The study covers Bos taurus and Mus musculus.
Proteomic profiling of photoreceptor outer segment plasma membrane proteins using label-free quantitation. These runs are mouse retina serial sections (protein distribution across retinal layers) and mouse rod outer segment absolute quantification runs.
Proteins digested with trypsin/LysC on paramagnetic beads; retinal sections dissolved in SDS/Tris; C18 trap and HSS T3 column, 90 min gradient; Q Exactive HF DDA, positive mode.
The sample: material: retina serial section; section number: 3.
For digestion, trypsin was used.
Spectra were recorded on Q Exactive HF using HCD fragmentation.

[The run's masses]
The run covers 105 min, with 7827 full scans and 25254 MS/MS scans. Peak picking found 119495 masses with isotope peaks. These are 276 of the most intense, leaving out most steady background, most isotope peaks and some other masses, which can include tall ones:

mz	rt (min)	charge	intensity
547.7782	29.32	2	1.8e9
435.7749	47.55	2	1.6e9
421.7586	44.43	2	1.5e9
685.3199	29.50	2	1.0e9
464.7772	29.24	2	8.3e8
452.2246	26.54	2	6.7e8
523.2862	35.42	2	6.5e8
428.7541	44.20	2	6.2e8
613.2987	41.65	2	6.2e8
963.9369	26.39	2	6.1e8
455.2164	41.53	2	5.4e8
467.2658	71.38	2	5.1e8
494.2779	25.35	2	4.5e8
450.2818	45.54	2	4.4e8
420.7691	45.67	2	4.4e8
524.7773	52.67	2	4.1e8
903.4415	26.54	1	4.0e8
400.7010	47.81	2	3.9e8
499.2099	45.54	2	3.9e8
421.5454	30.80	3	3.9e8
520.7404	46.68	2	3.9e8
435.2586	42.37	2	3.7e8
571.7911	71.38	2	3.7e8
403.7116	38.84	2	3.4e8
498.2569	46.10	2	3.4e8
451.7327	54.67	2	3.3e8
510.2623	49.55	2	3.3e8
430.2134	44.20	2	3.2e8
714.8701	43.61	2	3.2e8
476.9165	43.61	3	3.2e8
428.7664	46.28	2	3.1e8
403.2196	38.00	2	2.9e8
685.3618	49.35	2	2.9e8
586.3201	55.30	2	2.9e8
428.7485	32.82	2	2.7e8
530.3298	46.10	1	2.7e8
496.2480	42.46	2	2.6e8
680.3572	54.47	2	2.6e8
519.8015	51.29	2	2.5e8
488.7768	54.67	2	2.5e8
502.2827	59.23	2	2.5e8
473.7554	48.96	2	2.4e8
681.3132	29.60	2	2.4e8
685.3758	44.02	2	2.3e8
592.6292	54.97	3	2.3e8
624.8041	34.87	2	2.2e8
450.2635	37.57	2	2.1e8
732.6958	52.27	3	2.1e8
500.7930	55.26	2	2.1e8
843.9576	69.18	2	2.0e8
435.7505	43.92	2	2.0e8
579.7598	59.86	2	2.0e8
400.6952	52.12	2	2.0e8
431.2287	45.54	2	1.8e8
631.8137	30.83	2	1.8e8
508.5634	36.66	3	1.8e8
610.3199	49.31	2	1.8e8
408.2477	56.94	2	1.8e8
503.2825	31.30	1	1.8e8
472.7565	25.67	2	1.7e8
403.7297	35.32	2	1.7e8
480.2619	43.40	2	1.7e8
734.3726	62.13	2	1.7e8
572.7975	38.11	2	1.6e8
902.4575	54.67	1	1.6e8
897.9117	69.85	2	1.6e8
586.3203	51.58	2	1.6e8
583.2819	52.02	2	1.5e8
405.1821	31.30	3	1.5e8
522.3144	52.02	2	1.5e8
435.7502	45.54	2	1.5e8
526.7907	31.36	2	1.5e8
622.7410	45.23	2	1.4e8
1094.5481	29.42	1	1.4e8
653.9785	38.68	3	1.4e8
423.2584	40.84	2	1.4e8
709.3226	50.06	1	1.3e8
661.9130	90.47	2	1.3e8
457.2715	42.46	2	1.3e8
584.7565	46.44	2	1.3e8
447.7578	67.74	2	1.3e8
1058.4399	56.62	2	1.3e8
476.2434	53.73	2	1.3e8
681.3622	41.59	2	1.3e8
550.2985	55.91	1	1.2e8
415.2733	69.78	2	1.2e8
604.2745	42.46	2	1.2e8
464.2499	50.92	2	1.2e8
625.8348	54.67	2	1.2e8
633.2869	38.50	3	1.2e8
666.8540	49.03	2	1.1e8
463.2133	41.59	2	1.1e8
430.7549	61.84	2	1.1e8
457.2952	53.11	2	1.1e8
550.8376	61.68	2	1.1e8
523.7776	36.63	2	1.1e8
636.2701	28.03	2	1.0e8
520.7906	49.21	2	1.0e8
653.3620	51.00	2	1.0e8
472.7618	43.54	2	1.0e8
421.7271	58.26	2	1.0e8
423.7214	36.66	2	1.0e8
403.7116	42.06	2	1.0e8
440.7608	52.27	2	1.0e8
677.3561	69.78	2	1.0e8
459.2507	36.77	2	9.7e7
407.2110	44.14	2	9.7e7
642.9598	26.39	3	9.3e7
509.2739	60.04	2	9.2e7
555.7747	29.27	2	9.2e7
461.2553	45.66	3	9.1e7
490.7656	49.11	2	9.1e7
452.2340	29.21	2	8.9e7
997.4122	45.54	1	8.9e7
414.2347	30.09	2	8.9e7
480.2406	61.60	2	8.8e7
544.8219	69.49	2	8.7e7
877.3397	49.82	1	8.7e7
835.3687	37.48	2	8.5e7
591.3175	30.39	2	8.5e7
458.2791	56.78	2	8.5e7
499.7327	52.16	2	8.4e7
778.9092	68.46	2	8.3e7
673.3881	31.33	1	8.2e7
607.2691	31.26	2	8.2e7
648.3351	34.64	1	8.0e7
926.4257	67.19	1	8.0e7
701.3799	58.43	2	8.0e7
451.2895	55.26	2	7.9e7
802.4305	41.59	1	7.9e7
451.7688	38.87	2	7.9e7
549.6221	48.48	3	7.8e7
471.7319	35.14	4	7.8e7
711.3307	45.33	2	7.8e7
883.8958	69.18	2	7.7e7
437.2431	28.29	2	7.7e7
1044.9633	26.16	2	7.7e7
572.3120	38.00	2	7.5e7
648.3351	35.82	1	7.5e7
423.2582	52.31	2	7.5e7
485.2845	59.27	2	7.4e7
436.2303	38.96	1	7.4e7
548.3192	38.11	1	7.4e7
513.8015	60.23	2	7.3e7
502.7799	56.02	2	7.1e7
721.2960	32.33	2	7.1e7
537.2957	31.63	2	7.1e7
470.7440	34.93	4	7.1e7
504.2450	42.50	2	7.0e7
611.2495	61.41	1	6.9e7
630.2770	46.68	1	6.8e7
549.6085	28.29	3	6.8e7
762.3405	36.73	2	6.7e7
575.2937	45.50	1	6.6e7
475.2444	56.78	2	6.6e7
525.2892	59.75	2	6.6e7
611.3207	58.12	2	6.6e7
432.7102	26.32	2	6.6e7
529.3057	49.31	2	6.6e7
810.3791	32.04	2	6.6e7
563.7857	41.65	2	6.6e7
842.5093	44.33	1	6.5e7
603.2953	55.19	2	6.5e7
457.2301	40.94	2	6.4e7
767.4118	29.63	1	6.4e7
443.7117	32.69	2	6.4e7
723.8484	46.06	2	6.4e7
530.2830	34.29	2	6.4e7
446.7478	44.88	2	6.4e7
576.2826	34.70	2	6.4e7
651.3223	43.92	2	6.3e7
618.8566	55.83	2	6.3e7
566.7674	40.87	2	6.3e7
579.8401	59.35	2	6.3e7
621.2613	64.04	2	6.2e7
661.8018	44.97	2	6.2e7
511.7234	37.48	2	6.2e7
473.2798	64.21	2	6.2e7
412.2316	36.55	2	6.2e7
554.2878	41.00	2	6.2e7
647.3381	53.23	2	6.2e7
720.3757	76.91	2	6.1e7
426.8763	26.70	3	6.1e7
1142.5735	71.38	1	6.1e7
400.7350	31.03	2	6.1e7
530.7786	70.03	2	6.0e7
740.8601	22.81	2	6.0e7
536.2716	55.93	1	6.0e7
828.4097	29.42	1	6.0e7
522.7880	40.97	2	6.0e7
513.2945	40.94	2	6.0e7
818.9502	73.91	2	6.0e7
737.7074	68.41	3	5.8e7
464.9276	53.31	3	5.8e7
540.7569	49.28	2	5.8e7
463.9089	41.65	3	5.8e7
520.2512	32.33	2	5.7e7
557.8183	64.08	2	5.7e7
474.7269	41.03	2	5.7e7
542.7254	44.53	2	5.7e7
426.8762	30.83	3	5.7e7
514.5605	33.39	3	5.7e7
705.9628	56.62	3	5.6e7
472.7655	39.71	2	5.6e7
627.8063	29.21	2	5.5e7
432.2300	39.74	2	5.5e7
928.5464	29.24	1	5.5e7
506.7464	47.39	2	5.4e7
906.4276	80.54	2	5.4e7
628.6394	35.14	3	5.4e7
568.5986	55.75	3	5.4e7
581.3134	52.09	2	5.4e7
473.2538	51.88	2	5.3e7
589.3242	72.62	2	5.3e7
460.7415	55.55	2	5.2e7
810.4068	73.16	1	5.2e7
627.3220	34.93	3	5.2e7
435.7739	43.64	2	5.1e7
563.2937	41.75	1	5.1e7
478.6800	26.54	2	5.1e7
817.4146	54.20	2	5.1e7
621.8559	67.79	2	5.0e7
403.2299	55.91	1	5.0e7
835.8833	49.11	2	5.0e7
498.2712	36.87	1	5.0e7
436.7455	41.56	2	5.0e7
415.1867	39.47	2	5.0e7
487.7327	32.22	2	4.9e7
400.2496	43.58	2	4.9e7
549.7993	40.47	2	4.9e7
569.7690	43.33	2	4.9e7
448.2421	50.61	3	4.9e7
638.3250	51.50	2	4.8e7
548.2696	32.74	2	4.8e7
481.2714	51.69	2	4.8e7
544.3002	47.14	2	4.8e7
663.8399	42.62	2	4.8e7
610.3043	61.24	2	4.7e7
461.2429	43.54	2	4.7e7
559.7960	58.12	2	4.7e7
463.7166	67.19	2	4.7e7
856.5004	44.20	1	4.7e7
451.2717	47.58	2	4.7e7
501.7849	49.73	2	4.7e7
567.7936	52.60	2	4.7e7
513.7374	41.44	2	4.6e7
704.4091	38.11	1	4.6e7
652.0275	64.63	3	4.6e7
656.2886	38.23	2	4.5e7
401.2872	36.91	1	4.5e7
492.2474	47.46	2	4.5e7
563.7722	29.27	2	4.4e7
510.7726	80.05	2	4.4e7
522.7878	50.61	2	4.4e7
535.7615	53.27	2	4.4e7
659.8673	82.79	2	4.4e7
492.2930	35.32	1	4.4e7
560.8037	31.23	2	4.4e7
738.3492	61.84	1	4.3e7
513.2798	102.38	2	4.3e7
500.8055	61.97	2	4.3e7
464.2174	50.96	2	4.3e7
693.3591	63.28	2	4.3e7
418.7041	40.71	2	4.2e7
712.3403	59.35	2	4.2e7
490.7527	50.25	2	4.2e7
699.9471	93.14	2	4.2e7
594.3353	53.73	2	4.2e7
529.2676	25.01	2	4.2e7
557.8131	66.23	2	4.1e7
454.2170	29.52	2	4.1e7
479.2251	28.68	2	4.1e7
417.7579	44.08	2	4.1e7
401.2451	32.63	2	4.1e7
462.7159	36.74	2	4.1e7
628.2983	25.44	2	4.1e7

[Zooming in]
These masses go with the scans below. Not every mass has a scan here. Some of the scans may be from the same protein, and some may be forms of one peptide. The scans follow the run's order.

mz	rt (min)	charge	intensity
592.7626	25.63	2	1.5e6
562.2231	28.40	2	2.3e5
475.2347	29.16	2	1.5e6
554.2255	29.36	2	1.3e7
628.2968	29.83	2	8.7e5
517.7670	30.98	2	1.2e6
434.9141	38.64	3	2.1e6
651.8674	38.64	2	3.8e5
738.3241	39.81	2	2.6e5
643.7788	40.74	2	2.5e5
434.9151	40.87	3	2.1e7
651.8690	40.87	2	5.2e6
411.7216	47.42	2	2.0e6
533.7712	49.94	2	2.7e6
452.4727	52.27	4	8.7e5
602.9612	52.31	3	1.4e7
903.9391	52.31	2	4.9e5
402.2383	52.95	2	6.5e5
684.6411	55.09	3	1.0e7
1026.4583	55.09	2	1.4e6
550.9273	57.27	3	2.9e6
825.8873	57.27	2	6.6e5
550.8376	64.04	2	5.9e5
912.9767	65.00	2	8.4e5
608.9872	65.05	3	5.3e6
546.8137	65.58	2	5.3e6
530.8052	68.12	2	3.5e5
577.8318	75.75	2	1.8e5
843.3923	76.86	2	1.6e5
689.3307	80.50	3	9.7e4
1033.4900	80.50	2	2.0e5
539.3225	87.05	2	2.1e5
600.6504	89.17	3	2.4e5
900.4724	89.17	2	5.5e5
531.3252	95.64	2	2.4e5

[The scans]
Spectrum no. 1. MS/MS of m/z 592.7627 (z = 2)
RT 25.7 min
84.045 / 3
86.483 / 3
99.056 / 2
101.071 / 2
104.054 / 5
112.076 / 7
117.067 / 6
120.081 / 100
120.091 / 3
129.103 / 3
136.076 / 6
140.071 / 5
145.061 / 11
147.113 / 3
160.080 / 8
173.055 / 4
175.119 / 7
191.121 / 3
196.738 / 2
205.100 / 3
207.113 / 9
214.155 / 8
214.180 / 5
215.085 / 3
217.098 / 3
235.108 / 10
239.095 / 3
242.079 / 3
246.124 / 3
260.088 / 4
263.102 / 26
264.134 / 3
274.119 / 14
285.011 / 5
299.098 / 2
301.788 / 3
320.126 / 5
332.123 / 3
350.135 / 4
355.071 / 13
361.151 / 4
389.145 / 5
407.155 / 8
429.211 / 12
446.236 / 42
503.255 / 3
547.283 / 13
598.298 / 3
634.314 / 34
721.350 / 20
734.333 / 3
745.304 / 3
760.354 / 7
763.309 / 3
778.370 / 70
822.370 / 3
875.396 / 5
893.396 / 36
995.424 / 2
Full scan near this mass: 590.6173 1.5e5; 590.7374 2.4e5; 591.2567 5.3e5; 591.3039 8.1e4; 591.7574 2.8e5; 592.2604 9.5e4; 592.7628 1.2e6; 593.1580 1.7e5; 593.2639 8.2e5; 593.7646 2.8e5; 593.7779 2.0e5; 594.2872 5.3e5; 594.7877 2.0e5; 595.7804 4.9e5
Best hit: GSFDGSSTPSSR - very high
Marked peaks: 117.067 a2; 120.081 immonium F; 145.061 b2; 173.055 int(DG); 175.119 y1; 207.113 int(SF-28); 217.098 int(SF-18); 235.108 int(SF); 242.079 int(DGS-18); 260.088 int(DGS); 263.102 int(FD); 264.134 a3; 274.119 b3-18; 320.126 int(FDG); 332.123 int(SFD-18); 350.135 int(SFD); 389.145 b4-18; 407.155 b4; 429.211 y4-17; 446.236 y4; 547.283 y5; 634.314 y6; 721.350 y7; 760.354 y8-18; 778.370 y8; 893.396 y9

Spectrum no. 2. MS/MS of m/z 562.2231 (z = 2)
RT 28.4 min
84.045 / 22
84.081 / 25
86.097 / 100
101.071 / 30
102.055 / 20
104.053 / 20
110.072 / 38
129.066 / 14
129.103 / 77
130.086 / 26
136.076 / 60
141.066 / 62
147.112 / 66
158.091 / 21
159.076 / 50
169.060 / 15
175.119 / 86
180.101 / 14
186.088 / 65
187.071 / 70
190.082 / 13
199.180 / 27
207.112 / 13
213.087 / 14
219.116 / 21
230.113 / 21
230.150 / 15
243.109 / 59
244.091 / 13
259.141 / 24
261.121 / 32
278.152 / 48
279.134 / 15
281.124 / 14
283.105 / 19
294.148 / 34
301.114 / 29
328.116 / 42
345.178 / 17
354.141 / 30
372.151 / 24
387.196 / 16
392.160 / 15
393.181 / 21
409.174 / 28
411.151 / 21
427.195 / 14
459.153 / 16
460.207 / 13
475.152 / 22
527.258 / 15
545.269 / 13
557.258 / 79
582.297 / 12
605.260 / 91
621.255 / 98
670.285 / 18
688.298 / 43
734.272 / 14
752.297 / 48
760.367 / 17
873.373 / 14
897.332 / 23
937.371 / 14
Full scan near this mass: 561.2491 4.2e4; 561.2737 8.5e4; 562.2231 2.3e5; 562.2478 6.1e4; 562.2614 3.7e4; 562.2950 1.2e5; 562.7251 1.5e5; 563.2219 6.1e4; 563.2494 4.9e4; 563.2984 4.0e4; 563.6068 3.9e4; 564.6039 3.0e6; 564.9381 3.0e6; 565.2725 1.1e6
Best hit: ADGQMPDDM(+15.99)K - low; else ADGQM(+15.99)PDDMK - low
The peaks do not settle the modification site.
Marked peaks, assuming the first: 84.045 immonium Q-17; 84.081 immonium K-17; 101.071 immonium Q; 104.053 immonium M; 129.103 y1-18; 130.086 y1-17; 147.112 y1; 159.076 a2; 169.060 b2-18; 187.071 b2; 230.150 y2-64; 244.091 b3; 294.148 y2; 301.114 int(DGQ); 328.116 int(PDD); 345.178 y3-64; 354.141 b4-18; 372.151 b4; 409.174 y3; 459.153 int(MPDD); 460.207 y4-64; 475.152 int(PDDM(+15.99)); 557.258 y5-64; 621.255 y5; 688.298 y6-64; 752.297 y6; 873.373 y8-64; 937.371 y8

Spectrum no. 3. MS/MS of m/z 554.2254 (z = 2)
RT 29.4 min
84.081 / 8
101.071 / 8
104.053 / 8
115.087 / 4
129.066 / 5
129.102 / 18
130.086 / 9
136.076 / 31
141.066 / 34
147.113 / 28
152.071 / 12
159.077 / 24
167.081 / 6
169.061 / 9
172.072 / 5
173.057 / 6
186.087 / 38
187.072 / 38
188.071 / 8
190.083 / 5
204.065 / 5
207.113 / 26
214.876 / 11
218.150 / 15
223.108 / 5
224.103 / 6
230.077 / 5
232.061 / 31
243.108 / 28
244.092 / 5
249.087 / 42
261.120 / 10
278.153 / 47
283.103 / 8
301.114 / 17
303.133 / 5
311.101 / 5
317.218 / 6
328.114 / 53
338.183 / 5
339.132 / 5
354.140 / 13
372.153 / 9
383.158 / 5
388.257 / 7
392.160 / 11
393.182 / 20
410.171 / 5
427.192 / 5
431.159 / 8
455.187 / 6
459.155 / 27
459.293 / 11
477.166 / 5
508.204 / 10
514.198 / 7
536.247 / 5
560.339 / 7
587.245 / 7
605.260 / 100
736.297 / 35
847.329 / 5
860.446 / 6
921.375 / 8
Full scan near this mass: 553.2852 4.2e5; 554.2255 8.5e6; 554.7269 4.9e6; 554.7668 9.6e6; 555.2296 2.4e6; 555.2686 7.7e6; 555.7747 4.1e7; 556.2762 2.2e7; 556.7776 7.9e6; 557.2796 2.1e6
Best hit: ADGQMPDDMK - very high
Marked peaks: 84.081 immonium K-17; 101.071 immonium Q; 104.053 immonium M; 129.102 y1-18; 130.086 y1-17; 147.113 y1; 159.077 a2; 169.061 b2-18; 187.072 b2; 244.092 b3; 278.153 y2; 301.114 int(DGQ); 303.133 y5^2; 328.114 int(PDD); 354.140 b4-18; 372.153 b4; 393.182 y3; 459.155 int(MPDD); 508.204 y4; 587.245 y5-18; 605.260 y5; 736.297 y6; 847.329 y7-17; 921.375 y8

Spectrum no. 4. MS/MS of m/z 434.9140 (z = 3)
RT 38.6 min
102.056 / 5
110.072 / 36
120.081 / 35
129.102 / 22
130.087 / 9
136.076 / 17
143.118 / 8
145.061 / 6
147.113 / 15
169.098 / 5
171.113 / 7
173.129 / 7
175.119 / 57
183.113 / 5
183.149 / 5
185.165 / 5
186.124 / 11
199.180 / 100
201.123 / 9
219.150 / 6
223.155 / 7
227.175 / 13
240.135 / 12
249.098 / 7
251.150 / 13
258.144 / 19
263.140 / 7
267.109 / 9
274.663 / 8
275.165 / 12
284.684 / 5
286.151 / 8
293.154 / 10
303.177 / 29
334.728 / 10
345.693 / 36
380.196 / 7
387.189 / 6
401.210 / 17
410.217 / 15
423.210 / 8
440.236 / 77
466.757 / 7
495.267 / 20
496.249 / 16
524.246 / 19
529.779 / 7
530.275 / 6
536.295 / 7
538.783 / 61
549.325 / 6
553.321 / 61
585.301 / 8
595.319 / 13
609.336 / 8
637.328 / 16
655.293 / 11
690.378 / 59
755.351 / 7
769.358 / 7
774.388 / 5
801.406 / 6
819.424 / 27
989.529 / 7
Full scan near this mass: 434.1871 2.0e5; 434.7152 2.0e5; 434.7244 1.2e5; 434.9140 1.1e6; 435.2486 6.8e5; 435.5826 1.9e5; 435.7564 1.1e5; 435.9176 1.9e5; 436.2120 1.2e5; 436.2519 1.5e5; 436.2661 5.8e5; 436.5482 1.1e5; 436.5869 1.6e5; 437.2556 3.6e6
Best hit: IISGLEHLHQR - very high
Marked peaks: 102.056 immonium E; 110.072 immonium H; 143.118 int(GL-28); 145.061 int(SG); 171.113 int(GL); 173.129 int(IS-28); 175.119 y1; 183.113 int(IS-18); 199.180 a2; 201.123 int(IS); 223.155 int(HL-28); 227.175 b2; 240.135 int(ISG-18); 249.098 int(EH-18); 251.150 int(HL); 258.144 int(ISG); 267.109 int(EH); 286.151 y2-17; 303.177 y2; 345.693 y5^2; 387.189 int(SGLE); 401.210 y6-18^2; 410.217 y6^2; 423.210 y3-17; 440.236 y3; 466.757 y7^2; 495.267 y8^2; 529.779 y9-18^2; 530.275 y9-17^2; 536.295 y4-17; 538.783 y9^2; 553.321 y4; 595.319 y10^2; 690.378 y5; 801.406 y6-18; 819.424 y6; 989.529 y8

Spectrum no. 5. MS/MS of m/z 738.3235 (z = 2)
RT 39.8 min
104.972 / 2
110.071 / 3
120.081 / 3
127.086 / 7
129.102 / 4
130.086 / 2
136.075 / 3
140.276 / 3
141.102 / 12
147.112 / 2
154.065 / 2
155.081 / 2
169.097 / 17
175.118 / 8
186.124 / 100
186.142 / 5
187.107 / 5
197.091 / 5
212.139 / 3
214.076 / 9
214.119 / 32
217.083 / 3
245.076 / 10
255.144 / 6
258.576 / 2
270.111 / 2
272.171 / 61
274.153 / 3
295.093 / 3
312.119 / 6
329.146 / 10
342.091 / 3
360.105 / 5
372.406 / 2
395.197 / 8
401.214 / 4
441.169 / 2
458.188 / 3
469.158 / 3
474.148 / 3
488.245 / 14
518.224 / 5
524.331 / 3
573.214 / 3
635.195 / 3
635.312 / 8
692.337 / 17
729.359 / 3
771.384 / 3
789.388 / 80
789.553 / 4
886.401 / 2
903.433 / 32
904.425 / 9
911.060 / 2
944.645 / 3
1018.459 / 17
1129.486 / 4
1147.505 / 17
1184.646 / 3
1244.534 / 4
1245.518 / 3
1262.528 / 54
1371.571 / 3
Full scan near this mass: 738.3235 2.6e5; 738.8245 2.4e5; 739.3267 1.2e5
Best hit: NVDEDNPGFSEPR - very high
Marked peaks: 120.081 immonium F; 127.086 int(PG-28); 155.081 int(PG); 175.118 y1; 186.124 a2; 197.091 b2-17; 214.119 b2; 217.083 int(SE); 245.076 int(DE); 255.144 y2-17; 272.171 y2; 312.119 b3-17; 329.146 b3; 342.091 int(DED-18); 360.105 int(DED); 395.197 y7^2; 401.214 y3; 458.188 b4; 474.148 int(DEDN); 488.245 y4; 518.224 int(PGFSE); 573.214 b5; 635.312 y5; 692.337 y6; 771.384 y7-18; 789.388 y7; 886.401 y8-17; 903.433 y8; 1018.459 y9; 1129.486 y10-18; 1147.505 y10; 1262.528 y11

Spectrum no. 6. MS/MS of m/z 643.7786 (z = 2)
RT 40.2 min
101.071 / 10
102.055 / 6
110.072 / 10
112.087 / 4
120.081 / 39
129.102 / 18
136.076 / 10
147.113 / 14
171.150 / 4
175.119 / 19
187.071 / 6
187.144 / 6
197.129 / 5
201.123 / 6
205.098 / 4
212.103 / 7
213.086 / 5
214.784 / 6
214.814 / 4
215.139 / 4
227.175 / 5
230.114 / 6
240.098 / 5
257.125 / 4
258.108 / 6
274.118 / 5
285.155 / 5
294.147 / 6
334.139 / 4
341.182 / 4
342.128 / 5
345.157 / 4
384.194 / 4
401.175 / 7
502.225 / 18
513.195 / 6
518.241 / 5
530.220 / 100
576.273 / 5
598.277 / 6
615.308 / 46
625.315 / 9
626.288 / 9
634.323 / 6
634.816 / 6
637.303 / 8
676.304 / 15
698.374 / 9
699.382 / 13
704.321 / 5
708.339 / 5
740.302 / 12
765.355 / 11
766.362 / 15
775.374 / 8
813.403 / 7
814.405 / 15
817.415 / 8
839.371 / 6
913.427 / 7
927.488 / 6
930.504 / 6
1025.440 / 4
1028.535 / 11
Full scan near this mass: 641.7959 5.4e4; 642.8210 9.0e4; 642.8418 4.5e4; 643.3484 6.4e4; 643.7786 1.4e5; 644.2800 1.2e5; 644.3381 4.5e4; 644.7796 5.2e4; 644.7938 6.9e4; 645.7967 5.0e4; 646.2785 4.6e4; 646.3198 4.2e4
Best hit: GGFGEVSAC(+57.02)QM(+15.99)K - high
Marked peaks: 101.071 immonium Q; 102.055 immonium E; 120.081 immonium F; 129.102 y1-18; 147.113 y1; 294.147 y2; 518.241 y4-64; 676.304 y6-64; 740.302 y6; 775.374 y7-64; 839.371 y7; 1025.440 y9

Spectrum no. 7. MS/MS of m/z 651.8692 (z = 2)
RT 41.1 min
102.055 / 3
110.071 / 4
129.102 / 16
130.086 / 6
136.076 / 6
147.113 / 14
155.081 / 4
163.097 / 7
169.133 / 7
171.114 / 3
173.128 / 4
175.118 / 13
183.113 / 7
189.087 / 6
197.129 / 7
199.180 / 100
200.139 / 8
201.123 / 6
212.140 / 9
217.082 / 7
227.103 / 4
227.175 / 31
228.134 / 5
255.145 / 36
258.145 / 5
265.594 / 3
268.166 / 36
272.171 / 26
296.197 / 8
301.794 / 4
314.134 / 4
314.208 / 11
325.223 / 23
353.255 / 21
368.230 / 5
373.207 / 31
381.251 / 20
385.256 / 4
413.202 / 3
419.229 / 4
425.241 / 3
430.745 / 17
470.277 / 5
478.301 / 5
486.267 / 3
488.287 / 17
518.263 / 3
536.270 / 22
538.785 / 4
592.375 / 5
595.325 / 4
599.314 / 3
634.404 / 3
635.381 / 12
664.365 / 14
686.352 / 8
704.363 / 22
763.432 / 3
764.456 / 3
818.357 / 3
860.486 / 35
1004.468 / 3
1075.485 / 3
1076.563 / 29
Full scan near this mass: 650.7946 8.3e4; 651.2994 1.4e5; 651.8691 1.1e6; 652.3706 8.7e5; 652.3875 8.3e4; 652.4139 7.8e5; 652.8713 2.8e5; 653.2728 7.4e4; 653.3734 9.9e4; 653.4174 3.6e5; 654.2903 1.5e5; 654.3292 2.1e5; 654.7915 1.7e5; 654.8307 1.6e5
Best hit: IISEPVKYPEK - very high
Marked peaks: 102.055 immonium E; 129.102 y1-18; 130.086 y1-17; 136.076 immonium Y; 147.113 y1; 169.133 int(PV-28); 173.128 int(IS-28); 183.113 int(IS-18); 189.087 int(SE-28); 197.129 int(PV); 199.180 a2; 201.123 int(IS); 217.082 int(SE); 227.103 int(EP); 227.175 b2; 258.145 y2-18; 296.197 b3-18; 314.134 int(SEP); 314.208 b3; 325.223 int(PVK); 373.207 y3; 413.202 int(SEPV); 425.241 b4-18; 430.745 y7^2; 486.267 y8-18^2; 488.287 int(PVKY); 518.263 y4-18; 536.270 y4; 538.785 y9^2; 595.325 y10^2; 664.365 y5; 763.432 y6; 860.486 y7; 1076.563 y9

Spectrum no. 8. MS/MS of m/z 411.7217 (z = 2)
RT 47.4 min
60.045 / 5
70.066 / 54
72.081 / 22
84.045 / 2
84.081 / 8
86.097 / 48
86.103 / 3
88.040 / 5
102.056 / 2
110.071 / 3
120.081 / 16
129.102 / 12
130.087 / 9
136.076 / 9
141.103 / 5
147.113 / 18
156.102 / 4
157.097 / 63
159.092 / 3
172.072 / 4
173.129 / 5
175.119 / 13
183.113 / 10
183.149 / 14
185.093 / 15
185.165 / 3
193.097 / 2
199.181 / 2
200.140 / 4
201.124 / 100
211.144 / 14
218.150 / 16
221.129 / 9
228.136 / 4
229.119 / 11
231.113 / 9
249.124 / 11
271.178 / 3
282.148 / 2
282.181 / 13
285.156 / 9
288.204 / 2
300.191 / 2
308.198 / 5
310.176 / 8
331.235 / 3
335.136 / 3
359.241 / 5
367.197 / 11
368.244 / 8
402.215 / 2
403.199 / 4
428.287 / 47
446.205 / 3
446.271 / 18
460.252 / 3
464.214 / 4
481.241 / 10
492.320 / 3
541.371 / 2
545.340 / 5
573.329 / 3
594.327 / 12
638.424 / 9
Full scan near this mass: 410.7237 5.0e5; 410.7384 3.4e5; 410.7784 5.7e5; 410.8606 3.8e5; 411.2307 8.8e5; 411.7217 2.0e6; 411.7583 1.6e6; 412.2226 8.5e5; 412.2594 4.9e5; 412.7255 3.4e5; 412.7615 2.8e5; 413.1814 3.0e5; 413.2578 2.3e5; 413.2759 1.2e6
Best hit: DLLNGYK - very high
Marked peaks: 84.081 immonium K-17; 86.097 immonium L/I; 88.040 a1; 129.102 y1-18; 130.087 y1-17; 136.076 immonium Y; 147.113 y1; 201.124 a2; 229.119 b2; 285.156 int(LNG); 310.176 y2; 335.136 int(NGY); 367.197 y3; 464.214 y4-17; 481.241 y4; 594.327 y5
Probable second peptide in the scan: SPPIPLAK, charge 2, m/z 411.76; its peaks: 185.093 b2; 218.150 y2; 282.148 b3; 331.235 y3; 428.287 y4; 541.371 y5; 638.424 y6

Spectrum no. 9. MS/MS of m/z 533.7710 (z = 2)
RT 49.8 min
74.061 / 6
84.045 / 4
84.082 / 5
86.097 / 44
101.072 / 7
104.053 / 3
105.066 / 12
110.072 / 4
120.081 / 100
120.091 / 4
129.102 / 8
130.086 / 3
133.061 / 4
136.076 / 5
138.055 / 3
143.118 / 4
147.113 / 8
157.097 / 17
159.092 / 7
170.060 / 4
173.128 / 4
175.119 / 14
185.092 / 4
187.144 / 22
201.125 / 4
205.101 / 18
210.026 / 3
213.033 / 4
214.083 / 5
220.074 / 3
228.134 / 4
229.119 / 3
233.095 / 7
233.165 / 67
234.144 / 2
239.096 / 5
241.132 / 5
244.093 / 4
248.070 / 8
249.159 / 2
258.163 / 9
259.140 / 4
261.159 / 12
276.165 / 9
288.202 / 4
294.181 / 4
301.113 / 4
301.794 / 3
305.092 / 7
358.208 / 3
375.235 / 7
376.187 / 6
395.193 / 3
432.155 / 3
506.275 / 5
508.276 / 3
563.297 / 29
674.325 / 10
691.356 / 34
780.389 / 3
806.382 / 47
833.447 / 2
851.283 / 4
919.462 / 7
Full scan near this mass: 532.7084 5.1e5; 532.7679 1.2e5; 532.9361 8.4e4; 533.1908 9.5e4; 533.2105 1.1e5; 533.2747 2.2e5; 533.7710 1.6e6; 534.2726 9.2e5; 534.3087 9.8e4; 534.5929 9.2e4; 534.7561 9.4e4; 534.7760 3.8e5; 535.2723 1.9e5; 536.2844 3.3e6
Best hit: FLDQGMVTR - very high
Marked peaks: 74.061 immonium T; 84.045 immonium Q-17; 86.097 immonium L/I; 101.072 immonium Q; 104.053 immonium M; 120.081 immonium F; 173.128 int(VT-28); 175.119 y1; 201.125 int(VT); 229.119 int(LD); 233.165 a2; 244.093 int(DQ); 259.140 y2-17; 261.159 b2; 276.165 y2; 301.113 int(DQG); 358.208 y3-17; 375.235 y3; 376.187 b3; 432.155 int(DQGM); 506.275 y4; 563.297 y5; 674.325 y6-17; 691.356 y6; 806.382 y7; 919.462 y8

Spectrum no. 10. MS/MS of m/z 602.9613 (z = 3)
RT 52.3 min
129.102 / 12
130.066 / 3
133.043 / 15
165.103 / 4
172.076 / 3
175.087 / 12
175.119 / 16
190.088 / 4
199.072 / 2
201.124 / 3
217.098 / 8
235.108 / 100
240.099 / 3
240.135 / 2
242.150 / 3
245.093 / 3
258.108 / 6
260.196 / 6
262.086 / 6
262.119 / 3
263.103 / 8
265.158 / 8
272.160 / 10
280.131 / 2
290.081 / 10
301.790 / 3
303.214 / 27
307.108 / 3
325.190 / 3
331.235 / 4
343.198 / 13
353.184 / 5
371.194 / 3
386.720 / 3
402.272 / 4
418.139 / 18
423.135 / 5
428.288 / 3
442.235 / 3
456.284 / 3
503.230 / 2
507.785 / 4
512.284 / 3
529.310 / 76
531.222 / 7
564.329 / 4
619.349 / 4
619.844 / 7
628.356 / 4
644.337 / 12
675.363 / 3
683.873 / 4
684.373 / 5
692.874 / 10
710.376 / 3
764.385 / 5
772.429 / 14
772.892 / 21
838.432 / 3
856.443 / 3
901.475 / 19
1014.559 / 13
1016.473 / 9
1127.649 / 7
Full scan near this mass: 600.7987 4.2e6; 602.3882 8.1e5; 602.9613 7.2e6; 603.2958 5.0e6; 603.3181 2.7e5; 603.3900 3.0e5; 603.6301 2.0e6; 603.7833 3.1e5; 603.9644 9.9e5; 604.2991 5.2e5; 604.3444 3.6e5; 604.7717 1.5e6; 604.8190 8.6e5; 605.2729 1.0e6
Best hit: DFC(+57.02)EQLLEKDPEKR - very high
Marked peaks: 133.043 immonium C(cam); 175.119 y1; 235.108 a2; 240.099 int(EQ-18); 242.150 int(QL); 245.093 b2-18; 258.108 int(EQ); 262.086 int(C(+57.02)E-28); 263.103 b2; 265.158 y4^2; 290.081 int(C(+57.02)E); 303.214 y2; 353.184 int(EQL-18); 371.194 int(EQL); 386.720 y6^2; 418.139 int(C(+57.02)EQ); 423.135 b3; 442.235 y7-18^2; 507.785 y8^2; 512.284 y4-17; 529.310 y4; 531.222 int(C(+57.02)EQL); 564.329 y9^2; 619.349 y10-18^2; 619.844 y10-17^2; 628.356 y10^2; 644.337 y5; 683.873 y11-18^2; 684.373 y11-18^2 iso1; 692.874 y11^2; 764.385 y12-17^2; 772.429 y6; 772.892 y12^2; 901.475 y7; 1014.559 y8; 1127.649 y9

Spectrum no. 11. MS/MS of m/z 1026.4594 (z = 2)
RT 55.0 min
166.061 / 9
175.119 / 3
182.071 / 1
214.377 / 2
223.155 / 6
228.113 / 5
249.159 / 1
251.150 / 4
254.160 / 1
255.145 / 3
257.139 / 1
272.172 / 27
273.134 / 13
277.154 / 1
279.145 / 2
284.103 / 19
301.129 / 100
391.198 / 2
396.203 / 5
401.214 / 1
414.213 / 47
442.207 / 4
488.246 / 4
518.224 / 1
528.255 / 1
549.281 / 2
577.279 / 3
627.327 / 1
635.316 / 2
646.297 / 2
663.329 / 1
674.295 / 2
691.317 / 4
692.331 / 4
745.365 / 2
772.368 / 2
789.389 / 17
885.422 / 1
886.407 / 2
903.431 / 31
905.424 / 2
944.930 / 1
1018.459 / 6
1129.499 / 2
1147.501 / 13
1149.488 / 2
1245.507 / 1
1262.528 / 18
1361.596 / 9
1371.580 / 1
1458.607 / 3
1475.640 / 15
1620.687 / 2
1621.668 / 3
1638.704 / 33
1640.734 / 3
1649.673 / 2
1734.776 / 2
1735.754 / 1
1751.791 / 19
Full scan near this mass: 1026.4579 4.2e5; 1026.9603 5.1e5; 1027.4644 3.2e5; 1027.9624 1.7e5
Against scan 5, this peptide measures about 576.27 Da heavier. Shared peaks include that scan's y4, y5, y6, y7, y8, y9, y10 and y11. Moved by the same mass: scan 5's b5 to 1149.488 (b9 here).
Best hit: YHIYNVDEDNPGFSEPR - very high
Marked peaks: 175.119 y1; 223.155 int(HI-28); 249.159 int(IY-28); 251.150 int(HI); 254.160 y2-18; 255.145 y2-17; 272.172 y2; 273.134 a2; 277.154 int(IY); 301.129 b2; 391.198 int(IYN); 396.203 b3-18; 401.214 y3; 414.213 b3; 488.246 y4; 518.224 int(PGFSE); 528.255 int(HIYN); 549.281 a4; 577.279 b4; 635.316 y5; 663.329 a5; 674.295 b5-17; 691.317 b5; 692.331 y6; 789.389 y7; 885.422 y8-18; 886.407 y8-17; 903.431 y8; 944.930 y16^2; 1018.459 y9; 1129.499 y10-18; 1147.501 y10; 1149.488 b9; 1245.507 b10-18; 1262.528 y11; 1361.596 y12; 1458.607 y13-17; 1475.640 y13; 1620.687 y14-18; 1621.668 y14-17; 1638.704 y14; 1734.776 y15-17; 1751.791 y15

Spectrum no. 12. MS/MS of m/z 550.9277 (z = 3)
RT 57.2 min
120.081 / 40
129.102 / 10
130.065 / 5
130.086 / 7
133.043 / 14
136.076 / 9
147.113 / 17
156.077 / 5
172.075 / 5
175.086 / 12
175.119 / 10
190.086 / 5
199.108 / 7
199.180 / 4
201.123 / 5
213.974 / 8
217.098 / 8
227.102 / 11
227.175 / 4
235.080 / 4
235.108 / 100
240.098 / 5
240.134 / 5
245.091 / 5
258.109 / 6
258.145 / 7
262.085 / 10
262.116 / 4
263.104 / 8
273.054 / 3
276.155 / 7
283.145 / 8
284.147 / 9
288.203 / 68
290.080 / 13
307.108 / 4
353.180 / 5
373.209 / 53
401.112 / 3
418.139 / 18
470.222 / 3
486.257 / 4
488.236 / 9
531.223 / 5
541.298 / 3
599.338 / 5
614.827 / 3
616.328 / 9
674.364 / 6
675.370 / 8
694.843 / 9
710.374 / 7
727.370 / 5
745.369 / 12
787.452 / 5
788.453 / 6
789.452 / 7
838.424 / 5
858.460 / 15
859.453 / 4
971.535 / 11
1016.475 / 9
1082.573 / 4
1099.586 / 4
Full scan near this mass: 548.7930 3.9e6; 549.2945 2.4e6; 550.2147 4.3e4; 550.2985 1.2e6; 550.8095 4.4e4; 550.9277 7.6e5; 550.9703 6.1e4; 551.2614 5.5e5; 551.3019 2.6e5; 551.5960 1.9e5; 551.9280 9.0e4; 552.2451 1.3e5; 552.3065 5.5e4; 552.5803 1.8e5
Relative to scan 10, the neutral mass is about 156.10 Da lighter. The peaks in common include scan 10's b2. Moved by the same mass: that scan's y2 to 147.113 (y1 here), y4 to 373.209 (y3 here), y5 to 488.236 (y4 here), y6 to 616.328 (y5 here), y7 to 745.369 (y6 here).
Best hit: DFC(+57.02)EQLLEKDPEK - very high
Marked peaks: 120.081 immonium F; 129.102 y1-18; 130.086 y1-17; 133.043 immonium C(cam); 147.113 y1; 199.108 int(PE-28); 199.180 int(LL-28); 227.102 int(PE); 227.175 int(LL); 235.108 a2; 240.098 int(EQ-18); 245.091 b2-18; 258.109 int(EQ); 258.145 y2-18; 262.085 int(C(+57.02)E-28); 263.104 b2; 276.155 y2; 290.080 int(C(+57.02)E); 373.209 y3; 418.139 int(C(+57.02)EQ); 470.222 y4-18; 486.257 int(LEKD); 488.236 y4; 531.223 int(C(+57.02)EQL); 541.298 y9-18^2; 614.827 y10^2; 616.328 y5; 694.843 y11^2; 727.370 y6-18; 745.369 y6; 858.460 y7; 971.535 y8; 1082.573 y9-17; 1099.586 y9

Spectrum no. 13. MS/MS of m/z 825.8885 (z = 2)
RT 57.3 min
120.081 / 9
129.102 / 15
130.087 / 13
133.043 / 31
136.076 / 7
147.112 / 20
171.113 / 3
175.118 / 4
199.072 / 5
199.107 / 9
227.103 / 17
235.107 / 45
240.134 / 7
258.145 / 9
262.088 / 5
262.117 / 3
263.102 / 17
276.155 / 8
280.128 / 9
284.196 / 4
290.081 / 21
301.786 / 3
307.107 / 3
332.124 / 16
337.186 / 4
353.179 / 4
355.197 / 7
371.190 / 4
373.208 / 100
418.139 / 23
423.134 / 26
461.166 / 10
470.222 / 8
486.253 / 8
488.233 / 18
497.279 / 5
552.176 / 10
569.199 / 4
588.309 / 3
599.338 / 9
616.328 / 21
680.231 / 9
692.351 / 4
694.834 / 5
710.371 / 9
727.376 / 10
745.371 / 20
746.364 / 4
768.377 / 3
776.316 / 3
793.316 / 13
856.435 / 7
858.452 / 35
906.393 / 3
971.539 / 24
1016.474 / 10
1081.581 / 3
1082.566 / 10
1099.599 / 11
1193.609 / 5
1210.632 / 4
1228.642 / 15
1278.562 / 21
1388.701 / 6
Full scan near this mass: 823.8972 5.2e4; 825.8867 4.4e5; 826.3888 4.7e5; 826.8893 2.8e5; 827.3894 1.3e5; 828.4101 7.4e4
The same neutral mass as scan 12, at another charge and at about the same time. The peaks in common include that scan's y3, y4, y5, y6, y7, y8, y9 and y11^2.
Best hit: DFC(+57.02)EQLLEKDPEK - very high
Marked peaks: 120.081 immonium F; 129.102 y1-18; 130.087 y1-17; 133.043 immonium C(cam); 147.112 y1; 199.107 int(PE-28); 227.103 int(PE); 235.107 a2; 258.145 y2-18; 263.102 b2; 276.155 y2; 290.081 int(C(+57.02)E); 353.179 int(EQL-18); 355.197 y3-18; 371.190 int(EQL); 373.208 y3; 418.139 int(C(+57.02)EQ); 423.134 b3; 470.222 y4-18; 486.253 int(LEKD); 488.233 y4; 552.176 b4; 616.328 y5; 680.231 b5; 694.834 y11^2; 745.371 y6; 768.377 y12^2; 793.316 b6; 858.452 y7; 906.393 b7; 971.539 y8; 1081.581 y9-18; 1082.566 y9-17; 1099.599 y9; 1210.632 y10-18; 1228.642 y10; 1278.562 b10

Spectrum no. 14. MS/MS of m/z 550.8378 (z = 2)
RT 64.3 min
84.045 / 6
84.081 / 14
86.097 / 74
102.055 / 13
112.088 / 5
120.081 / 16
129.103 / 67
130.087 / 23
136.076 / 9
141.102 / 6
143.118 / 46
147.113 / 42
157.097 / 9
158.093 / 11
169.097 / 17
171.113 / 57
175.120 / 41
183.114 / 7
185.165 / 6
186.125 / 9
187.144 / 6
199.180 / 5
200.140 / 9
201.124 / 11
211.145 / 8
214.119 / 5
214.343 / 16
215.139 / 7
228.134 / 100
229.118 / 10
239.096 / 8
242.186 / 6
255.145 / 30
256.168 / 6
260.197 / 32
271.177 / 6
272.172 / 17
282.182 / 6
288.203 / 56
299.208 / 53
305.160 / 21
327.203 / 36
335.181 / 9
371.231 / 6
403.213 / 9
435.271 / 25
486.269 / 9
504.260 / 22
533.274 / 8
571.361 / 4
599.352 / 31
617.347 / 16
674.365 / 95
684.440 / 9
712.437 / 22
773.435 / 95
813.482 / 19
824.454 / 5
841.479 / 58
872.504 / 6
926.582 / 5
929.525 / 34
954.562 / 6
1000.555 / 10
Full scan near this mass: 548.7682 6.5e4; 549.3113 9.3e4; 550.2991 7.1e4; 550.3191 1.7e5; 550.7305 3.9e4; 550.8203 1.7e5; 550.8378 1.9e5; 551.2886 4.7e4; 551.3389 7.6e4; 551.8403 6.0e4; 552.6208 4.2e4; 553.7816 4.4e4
Best hit: not identified

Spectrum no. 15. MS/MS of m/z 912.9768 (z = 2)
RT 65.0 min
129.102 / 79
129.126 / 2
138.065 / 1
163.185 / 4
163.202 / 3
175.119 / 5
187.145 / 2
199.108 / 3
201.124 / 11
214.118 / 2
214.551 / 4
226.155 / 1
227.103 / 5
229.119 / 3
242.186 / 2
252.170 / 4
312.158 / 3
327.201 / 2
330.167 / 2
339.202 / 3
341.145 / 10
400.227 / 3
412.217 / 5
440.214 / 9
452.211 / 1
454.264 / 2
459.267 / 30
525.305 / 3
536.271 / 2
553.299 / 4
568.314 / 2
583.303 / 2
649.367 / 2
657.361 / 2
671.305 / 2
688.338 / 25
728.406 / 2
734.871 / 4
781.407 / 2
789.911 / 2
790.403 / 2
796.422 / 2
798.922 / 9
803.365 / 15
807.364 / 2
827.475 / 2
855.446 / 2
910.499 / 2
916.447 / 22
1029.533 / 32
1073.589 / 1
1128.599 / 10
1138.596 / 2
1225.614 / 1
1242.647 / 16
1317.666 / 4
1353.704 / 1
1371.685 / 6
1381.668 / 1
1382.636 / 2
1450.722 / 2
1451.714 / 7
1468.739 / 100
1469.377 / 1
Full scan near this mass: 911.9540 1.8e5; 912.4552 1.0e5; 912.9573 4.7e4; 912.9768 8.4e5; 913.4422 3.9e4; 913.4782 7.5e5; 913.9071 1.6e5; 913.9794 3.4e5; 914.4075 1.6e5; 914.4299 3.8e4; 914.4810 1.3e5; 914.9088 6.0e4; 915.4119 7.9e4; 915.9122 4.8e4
Best hit: DLKPENVLLDNDGNIR - very high
Marked peaks: 175.119 y1; 199.108 int(PE-28); 201.124 a2; 214.118 int(NV); 226.155 int(KP); 227.103 int(PE); 229.119 b2; 242.186 int(LK); 327.201 int(NVL); 339.202 b3-18; 341.145 int(PEN); 440.214 int(PENV); 454.264 b4; 459.267 y4; 553.299 int(PENVL); 583.303 b5; 671.305 y6-17; 688.338 y6; 734.871 y13^2; 789.911 y14-18^2; 790.403 y14-17^2; 796.422 b7; 798.922 y14^2; 803.365 y7; 916.447 y8; 1029.533 y9; 1128.599 y10; 1225.614 y11-17; 1242.647 y11; 1371.685 y12; 1450.722 y13-18; 1451.714 y13-17; 1468.739 y13

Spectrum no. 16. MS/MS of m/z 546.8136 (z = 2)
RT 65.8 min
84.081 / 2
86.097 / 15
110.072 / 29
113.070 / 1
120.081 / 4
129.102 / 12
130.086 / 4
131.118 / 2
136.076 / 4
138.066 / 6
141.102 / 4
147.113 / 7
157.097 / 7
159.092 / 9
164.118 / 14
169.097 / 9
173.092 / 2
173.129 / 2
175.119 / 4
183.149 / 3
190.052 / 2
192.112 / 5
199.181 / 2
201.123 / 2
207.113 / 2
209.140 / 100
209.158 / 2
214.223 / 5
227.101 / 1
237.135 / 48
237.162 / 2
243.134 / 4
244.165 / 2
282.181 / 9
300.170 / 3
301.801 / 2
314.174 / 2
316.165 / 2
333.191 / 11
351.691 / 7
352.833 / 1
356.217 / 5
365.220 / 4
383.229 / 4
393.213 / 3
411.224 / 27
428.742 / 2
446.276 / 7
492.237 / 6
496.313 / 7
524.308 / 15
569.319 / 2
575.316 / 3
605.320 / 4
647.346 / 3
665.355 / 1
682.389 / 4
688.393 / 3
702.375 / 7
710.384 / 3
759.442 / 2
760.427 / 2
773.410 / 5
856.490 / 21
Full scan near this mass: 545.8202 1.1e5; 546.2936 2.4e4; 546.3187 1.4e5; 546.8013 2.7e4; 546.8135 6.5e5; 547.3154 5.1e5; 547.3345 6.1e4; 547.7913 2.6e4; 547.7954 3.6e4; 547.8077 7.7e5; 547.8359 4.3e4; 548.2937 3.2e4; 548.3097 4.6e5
Best hit: HVPALELWK - very high
Marked peaks: 84.081 immonium K-17; 86.097 immonium L/I; 110.072 immonium H; 129.102 y1-18; 130.086 y1-17; 141.102 int(PA-28); 147.113 y1; 159.092 immonium W; 169.097 int(PA); 209.140 a2; 237.135 b2; 243.134 int(LE); 282.181 int(PAL); 300.170 int(LW); 316.165 y2-17; 333.191 y2; 356.217 int(LEL); 411.224 int(PALE); 428.742 y7^2; 446.276 y3; 524.308 int(PALEL); 575.316 y4; 647.346 b6; 688.393 y5; 710.384 int(PALELW); 759.442 y6; 760.427 b7; 856.490 y7

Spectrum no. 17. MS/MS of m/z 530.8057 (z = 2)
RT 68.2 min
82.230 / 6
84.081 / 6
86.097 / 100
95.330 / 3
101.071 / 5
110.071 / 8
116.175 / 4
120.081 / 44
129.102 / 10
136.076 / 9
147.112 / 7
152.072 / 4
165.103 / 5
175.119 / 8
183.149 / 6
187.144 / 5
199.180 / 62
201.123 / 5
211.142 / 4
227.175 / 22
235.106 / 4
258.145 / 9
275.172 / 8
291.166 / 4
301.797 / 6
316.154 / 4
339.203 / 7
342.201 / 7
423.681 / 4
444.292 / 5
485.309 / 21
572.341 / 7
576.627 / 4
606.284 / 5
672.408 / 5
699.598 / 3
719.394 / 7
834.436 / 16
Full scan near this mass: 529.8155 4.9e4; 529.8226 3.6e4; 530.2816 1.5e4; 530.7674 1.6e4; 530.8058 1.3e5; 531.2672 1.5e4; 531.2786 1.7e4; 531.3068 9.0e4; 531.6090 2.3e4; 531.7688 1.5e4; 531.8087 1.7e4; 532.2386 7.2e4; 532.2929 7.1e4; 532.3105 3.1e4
Best hit: LLDFSPIQK - very high
Marked peaks: 84.081 immonium K-17; 86.097 immonium L/I; 101.071 immonium Q; 120.081 immonium F; 129.102 y1-18; 147.112 y1; 183.149 int(PI-28); 199.180 a2; 211.142 int(PI); 227.175 b2; 235.106 int(FS); 258.145 y2-17; 275.172 y2; 339.203 int(PIQ); 342.201 b3; 485.309 y4; 572.341 y5; 834.436 y7

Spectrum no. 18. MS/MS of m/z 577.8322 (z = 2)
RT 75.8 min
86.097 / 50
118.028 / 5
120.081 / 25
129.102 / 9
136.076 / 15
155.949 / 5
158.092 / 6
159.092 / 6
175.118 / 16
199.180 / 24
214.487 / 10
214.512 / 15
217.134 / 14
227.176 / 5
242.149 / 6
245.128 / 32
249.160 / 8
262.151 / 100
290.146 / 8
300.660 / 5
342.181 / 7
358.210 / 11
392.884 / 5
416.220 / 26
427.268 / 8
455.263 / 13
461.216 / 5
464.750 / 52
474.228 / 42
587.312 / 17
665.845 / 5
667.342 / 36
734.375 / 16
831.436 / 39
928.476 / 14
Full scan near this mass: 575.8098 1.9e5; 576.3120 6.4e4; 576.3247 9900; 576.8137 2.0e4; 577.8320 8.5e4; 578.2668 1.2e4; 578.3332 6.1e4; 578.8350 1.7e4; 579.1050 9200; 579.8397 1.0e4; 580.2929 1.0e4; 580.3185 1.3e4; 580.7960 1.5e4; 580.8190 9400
Best hit: LIPPFIPDSR - very high
Marked peaks: 86.097 immonium L/I; 120.081 immonium F; 158.092 y1-17; 175.118 y1; 199.180 a2; 227.176 b2; 245.128 y2-17; 262.151 y2; 342.181 int(PPF); 358.210 int(PFI); 416.220 y7^2; 455.263 int(IPPF); 464.750 y8^2; 474.228 y4; 587.312 y5; 667.342 int(PPFIPD); 734.375 y6; 831.436 y7; 928.476 y8

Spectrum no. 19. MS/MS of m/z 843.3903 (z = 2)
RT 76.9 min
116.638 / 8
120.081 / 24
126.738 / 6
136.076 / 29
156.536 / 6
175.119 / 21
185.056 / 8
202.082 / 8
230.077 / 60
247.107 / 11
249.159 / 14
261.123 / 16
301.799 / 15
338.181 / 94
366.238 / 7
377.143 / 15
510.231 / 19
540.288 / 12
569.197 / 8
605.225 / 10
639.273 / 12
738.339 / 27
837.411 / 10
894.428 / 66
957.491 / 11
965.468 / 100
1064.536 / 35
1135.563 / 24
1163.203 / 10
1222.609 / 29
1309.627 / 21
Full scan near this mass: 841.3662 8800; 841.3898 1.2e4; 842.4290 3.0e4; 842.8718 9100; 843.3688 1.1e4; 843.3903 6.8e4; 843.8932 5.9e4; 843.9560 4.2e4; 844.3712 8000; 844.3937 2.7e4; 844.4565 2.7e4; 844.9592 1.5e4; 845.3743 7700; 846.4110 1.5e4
Best hit: DNFSSAVAGVVEGDYR - very high
Marked peaks: 120.081 immonium F; 136.076 immonium Y; 175.119 y1; 202.082 a2; 230.077 b2; 338.181 y2; 377.143 b3; 510.231 y4; 605.225 b6-17; 639.273 y5; 738.339 y6; 837.411 y7; 894.428 y8; 965.468 y9; 1064.536 y10; 1135.563 y11; 1222.609 y12; 1309.627 y13

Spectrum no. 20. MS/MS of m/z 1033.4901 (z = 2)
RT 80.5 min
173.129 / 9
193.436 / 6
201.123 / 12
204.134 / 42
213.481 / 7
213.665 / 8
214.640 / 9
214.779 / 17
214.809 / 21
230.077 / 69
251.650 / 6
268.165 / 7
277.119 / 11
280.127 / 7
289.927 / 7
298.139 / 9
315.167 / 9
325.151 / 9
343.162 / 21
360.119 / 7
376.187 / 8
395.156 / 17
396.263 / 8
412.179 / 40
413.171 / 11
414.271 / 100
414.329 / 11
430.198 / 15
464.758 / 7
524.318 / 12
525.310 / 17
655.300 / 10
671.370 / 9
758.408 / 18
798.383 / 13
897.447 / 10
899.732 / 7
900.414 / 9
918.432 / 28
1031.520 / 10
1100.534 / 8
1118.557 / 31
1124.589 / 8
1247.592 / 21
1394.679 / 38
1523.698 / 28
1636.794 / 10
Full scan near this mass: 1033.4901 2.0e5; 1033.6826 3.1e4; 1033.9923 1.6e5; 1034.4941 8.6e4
Best hit: DNLSLEFESLC(+57.02)SEQPIGK - very high
Marked peaks: 173.129 int(LS-28); 201.123 int(LS); 204.134 y2; 230.077 b2; 268.165 int(PIG); 277.119 int(EF); 315.167 a3; 325.151 b3-18; 343.162 b3; 396.263 y4-18; 412.179 b4-18; 413.171 b4-17; 414.271 y4; 430.198 b4; 525.310 y5-17; 655.300 b6-17; 671.370 y6; 758.408 y7; 900.414 y8-18; 918.432 y8; 1031.520 y9; 1100.534 y10-18; 1118.557 y10; 1247.592 y11; 1394.679 y12; 1523.698 y13; 1636.794 y14

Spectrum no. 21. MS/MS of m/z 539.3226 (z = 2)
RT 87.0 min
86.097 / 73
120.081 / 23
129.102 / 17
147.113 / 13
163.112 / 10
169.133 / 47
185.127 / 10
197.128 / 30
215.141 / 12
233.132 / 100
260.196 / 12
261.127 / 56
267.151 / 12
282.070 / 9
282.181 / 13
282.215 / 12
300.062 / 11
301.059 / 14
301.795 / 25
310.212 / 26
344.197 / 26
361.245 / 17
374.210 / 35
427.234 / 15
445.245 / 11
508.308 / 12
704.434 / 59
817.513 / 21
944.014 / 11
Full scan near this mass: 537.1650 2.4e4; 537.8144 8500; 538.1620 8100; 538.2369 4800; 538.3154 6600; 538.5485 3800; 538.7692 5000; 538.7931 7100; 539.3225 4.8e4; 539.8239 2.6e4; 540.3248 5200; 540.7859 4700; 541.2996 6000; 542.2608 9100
Best hit: M(+15.99)LLPVFTLK - very high
Marked peaks: 86.097 immonium L/I; 120.081 immonium F; 129.102 y1-18; 147.113 y1; 197.128 b2-64; 215.141 int(TL); 233.132 a2; 260.196 y2; 261.127 b2; 310.212 b3-64; 344.197 int(PVF); 361.245 y3; 374.210 b3; 445.245 int(PVFT); 508.308 y4; 704.434 y6; 817.513 y7

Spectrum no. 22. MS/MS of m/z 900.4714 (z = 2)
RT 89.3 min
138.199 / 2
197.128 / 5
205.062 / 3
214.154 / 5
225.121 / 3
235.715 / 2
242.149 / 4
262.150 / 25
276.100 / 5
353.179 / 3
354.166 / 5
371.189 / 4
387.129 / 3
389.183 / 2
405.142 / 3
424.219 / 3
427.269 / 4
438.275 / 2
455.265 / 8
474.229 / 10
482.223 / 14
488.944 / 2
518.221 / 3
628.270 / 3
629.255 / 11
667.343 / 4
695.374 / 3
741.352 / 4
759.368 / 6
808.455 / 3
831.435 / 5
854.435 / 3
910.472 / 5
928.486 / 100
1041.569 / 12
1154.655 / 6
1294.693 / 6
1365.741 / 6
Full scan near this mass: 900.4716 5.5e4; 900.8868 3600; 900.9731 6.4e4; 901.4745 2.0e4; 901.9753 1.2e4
Relative to scan 18, the neutral mass is about 645.28 Da heavier. Recurring here: that scan's y2, y4, y7 and y8.
Best hit: QLEAGM(+15.99)LIPPFIPDSR - very high
Marked peaks: 205.062 int(GM(+15.99)); 214.154 a2; 225.121 b2-17; 242.149 b2; 262.150 y2; 276.100 int(AGM(+15.99)); 353.179 b3-18; 354.166 b3-17; 371.189 b3; 389.183 int(AGM(+15.99)L); 405.142 int(EAGM(+15.99)); 424.219 b4-18; 455.265 int(IPPF); 474.229 y4; 482.223 b5-17; 628.270 b6-18; 629.255 b6-17; 667.343 int(PPFIPD); 695.374 b7-64; 741.352 b7-18; 759.368 b7; 808.455 b8-64; 831.435 y7; 854.435 b8-18; 910.472 y8-18; 928.486 y8; 1041.569 y9; 1154.655 y10; 1365.741 y13-64

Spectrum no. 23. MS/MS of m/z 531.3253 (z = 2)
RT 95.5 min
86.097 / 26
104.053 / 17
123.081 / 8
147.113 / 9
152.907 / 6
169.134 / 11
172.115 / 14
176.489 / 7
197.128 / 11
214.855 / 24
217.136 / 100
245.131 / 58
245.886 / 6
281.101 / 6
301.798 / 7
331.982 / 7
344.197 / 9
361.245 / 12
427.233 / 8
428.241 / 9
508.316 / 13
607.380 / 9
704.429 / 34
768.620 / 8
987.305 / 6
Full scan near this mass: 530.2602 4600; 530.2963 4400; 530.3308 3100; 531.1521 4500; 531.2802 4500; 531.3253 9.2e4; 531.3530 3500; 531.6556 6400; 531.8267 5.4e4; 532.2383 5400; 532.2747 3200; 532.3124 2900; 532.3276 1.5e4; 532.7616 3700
Against scan 21, the neutral mass is about 15.99 Da lighter. Recurring here: scan 21's y1, y3, y4 and y6. Moved by the same mass: scan 21's b2 to 245.131.
Best hit: MLLPVFTLK - very high
Marked peaks: 86.097 immonium L/I; 104.053 immonium M; 147.113 y1; 169.134 int(PV-28); 197.128 int(PV); 217.136 a2; 245.131 b2; 344.197 int(PVF); 361.245 y3; 508.316 y4; 607.380 y5; 704.429 y6

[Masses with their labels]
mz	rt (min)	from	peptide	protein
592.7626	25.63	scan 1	GSFDGSSTPSSR	Grk1
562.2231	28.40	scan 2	ADGQMPDDM(+15.99)K (site uncertain)	Grk1
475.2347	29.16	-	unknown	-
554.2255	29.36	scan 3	ADGQMPDDMK	Grk1
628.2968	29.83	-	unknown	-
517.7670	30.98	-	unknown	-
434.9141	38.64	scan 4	IISGLEHLHQR	Grk1
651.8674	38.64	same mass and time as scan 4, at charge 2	IISGLEHLHQR	Grk1
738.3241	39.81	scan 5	NVDEDNPGFSEPR	Grk1
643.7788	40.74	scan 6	GGFGEVSAC(+57.02)QM(+15.99)K	Grk1
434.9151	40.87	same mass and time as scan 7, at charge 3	IISEPVKYPEK	Grk1
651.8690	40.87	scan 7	IISEPVKYPEK	Grk1
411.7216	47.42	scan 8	DLLNGYK	Bbs2
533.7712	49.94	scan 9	FLDQGMVTR	Grk1
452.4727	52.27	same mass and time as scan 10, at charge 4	DFC(+57.02)EQLLEKDPEKR	Grk1
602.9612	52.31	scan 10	DFC(+57.02)EQLLEKDPEKR	Grk1
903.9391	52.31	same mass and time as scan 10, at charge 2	DFC(+57.02)EQLLEKDPEKR	Grk1
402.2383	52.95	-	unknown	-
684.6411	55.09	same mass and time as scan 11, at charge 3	YHIYNVDEDNPGFSEPR	Grk1
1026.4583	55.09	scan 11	YHIYNVDEDNPGFSEPR	Grk1
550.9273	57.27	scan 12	DFC(+57.02)EQLLEKDPEK	Grk1
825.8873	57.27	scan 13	DFC(+57.02)EQLLEKDPEK	Grk1
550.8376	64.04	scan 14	unknown	-
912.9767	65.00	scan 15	DLKPENVLLDNDGNIR	Grk1
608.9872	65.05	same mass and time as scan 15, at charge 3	DLKPENVLLDNDGNIR	Grk1
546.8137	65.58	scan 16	HVPALELWK	Grk1
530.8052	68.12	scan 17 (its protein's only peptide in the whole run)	LLDFSPIQK	Rpgr (rests on one peptide)
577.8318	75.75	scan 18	LIPPFIPDSR	Grk1
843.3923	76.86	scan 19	DNFSSAVAGVVEGDYR	Bbs2
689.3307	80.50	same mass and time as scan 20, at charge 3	DNLSLEFESLC(+57.02)SEQPIGK	Grk1
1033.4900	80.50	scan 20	DNLSLEFESLC(+57.02)SEQPIGK	Grk1
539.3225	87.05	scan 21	M(+15.99)LLPVFTLK	Bbs2
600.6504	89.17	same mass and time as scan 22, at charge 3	QLEAGM(+15.99)LIPPFIPDSR	Grk1
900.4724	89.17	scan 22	QLEAGM(+15.99)LIPPFIPDSR	Grk1
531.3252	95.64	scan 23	MLLPVFTLK	Bbs2

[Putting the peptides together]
- Scans 1, 2, 3, 4, 5, 6, 7, 9, 10, 11, 12, 13, 15, 16, 18, 20 and 22: 15 peptides of Rhodopsin kinase GRK1 (Grk1, Q9WVL4). These scans cover residues 20-31, 52-69, 82-90, 125-133, 199-210, 277-293, 301-311, 317-332, 408-418, 425-438, 462-477 and 536-545 of its 564 residues.
- Scans 8, 19, 21 and 23: 3 peptides of BBSome complex member BBS2 (Bbs2, Q9CWF6). These scans cover residues 1-9, 283-298 and 653-659 of its 721 residues.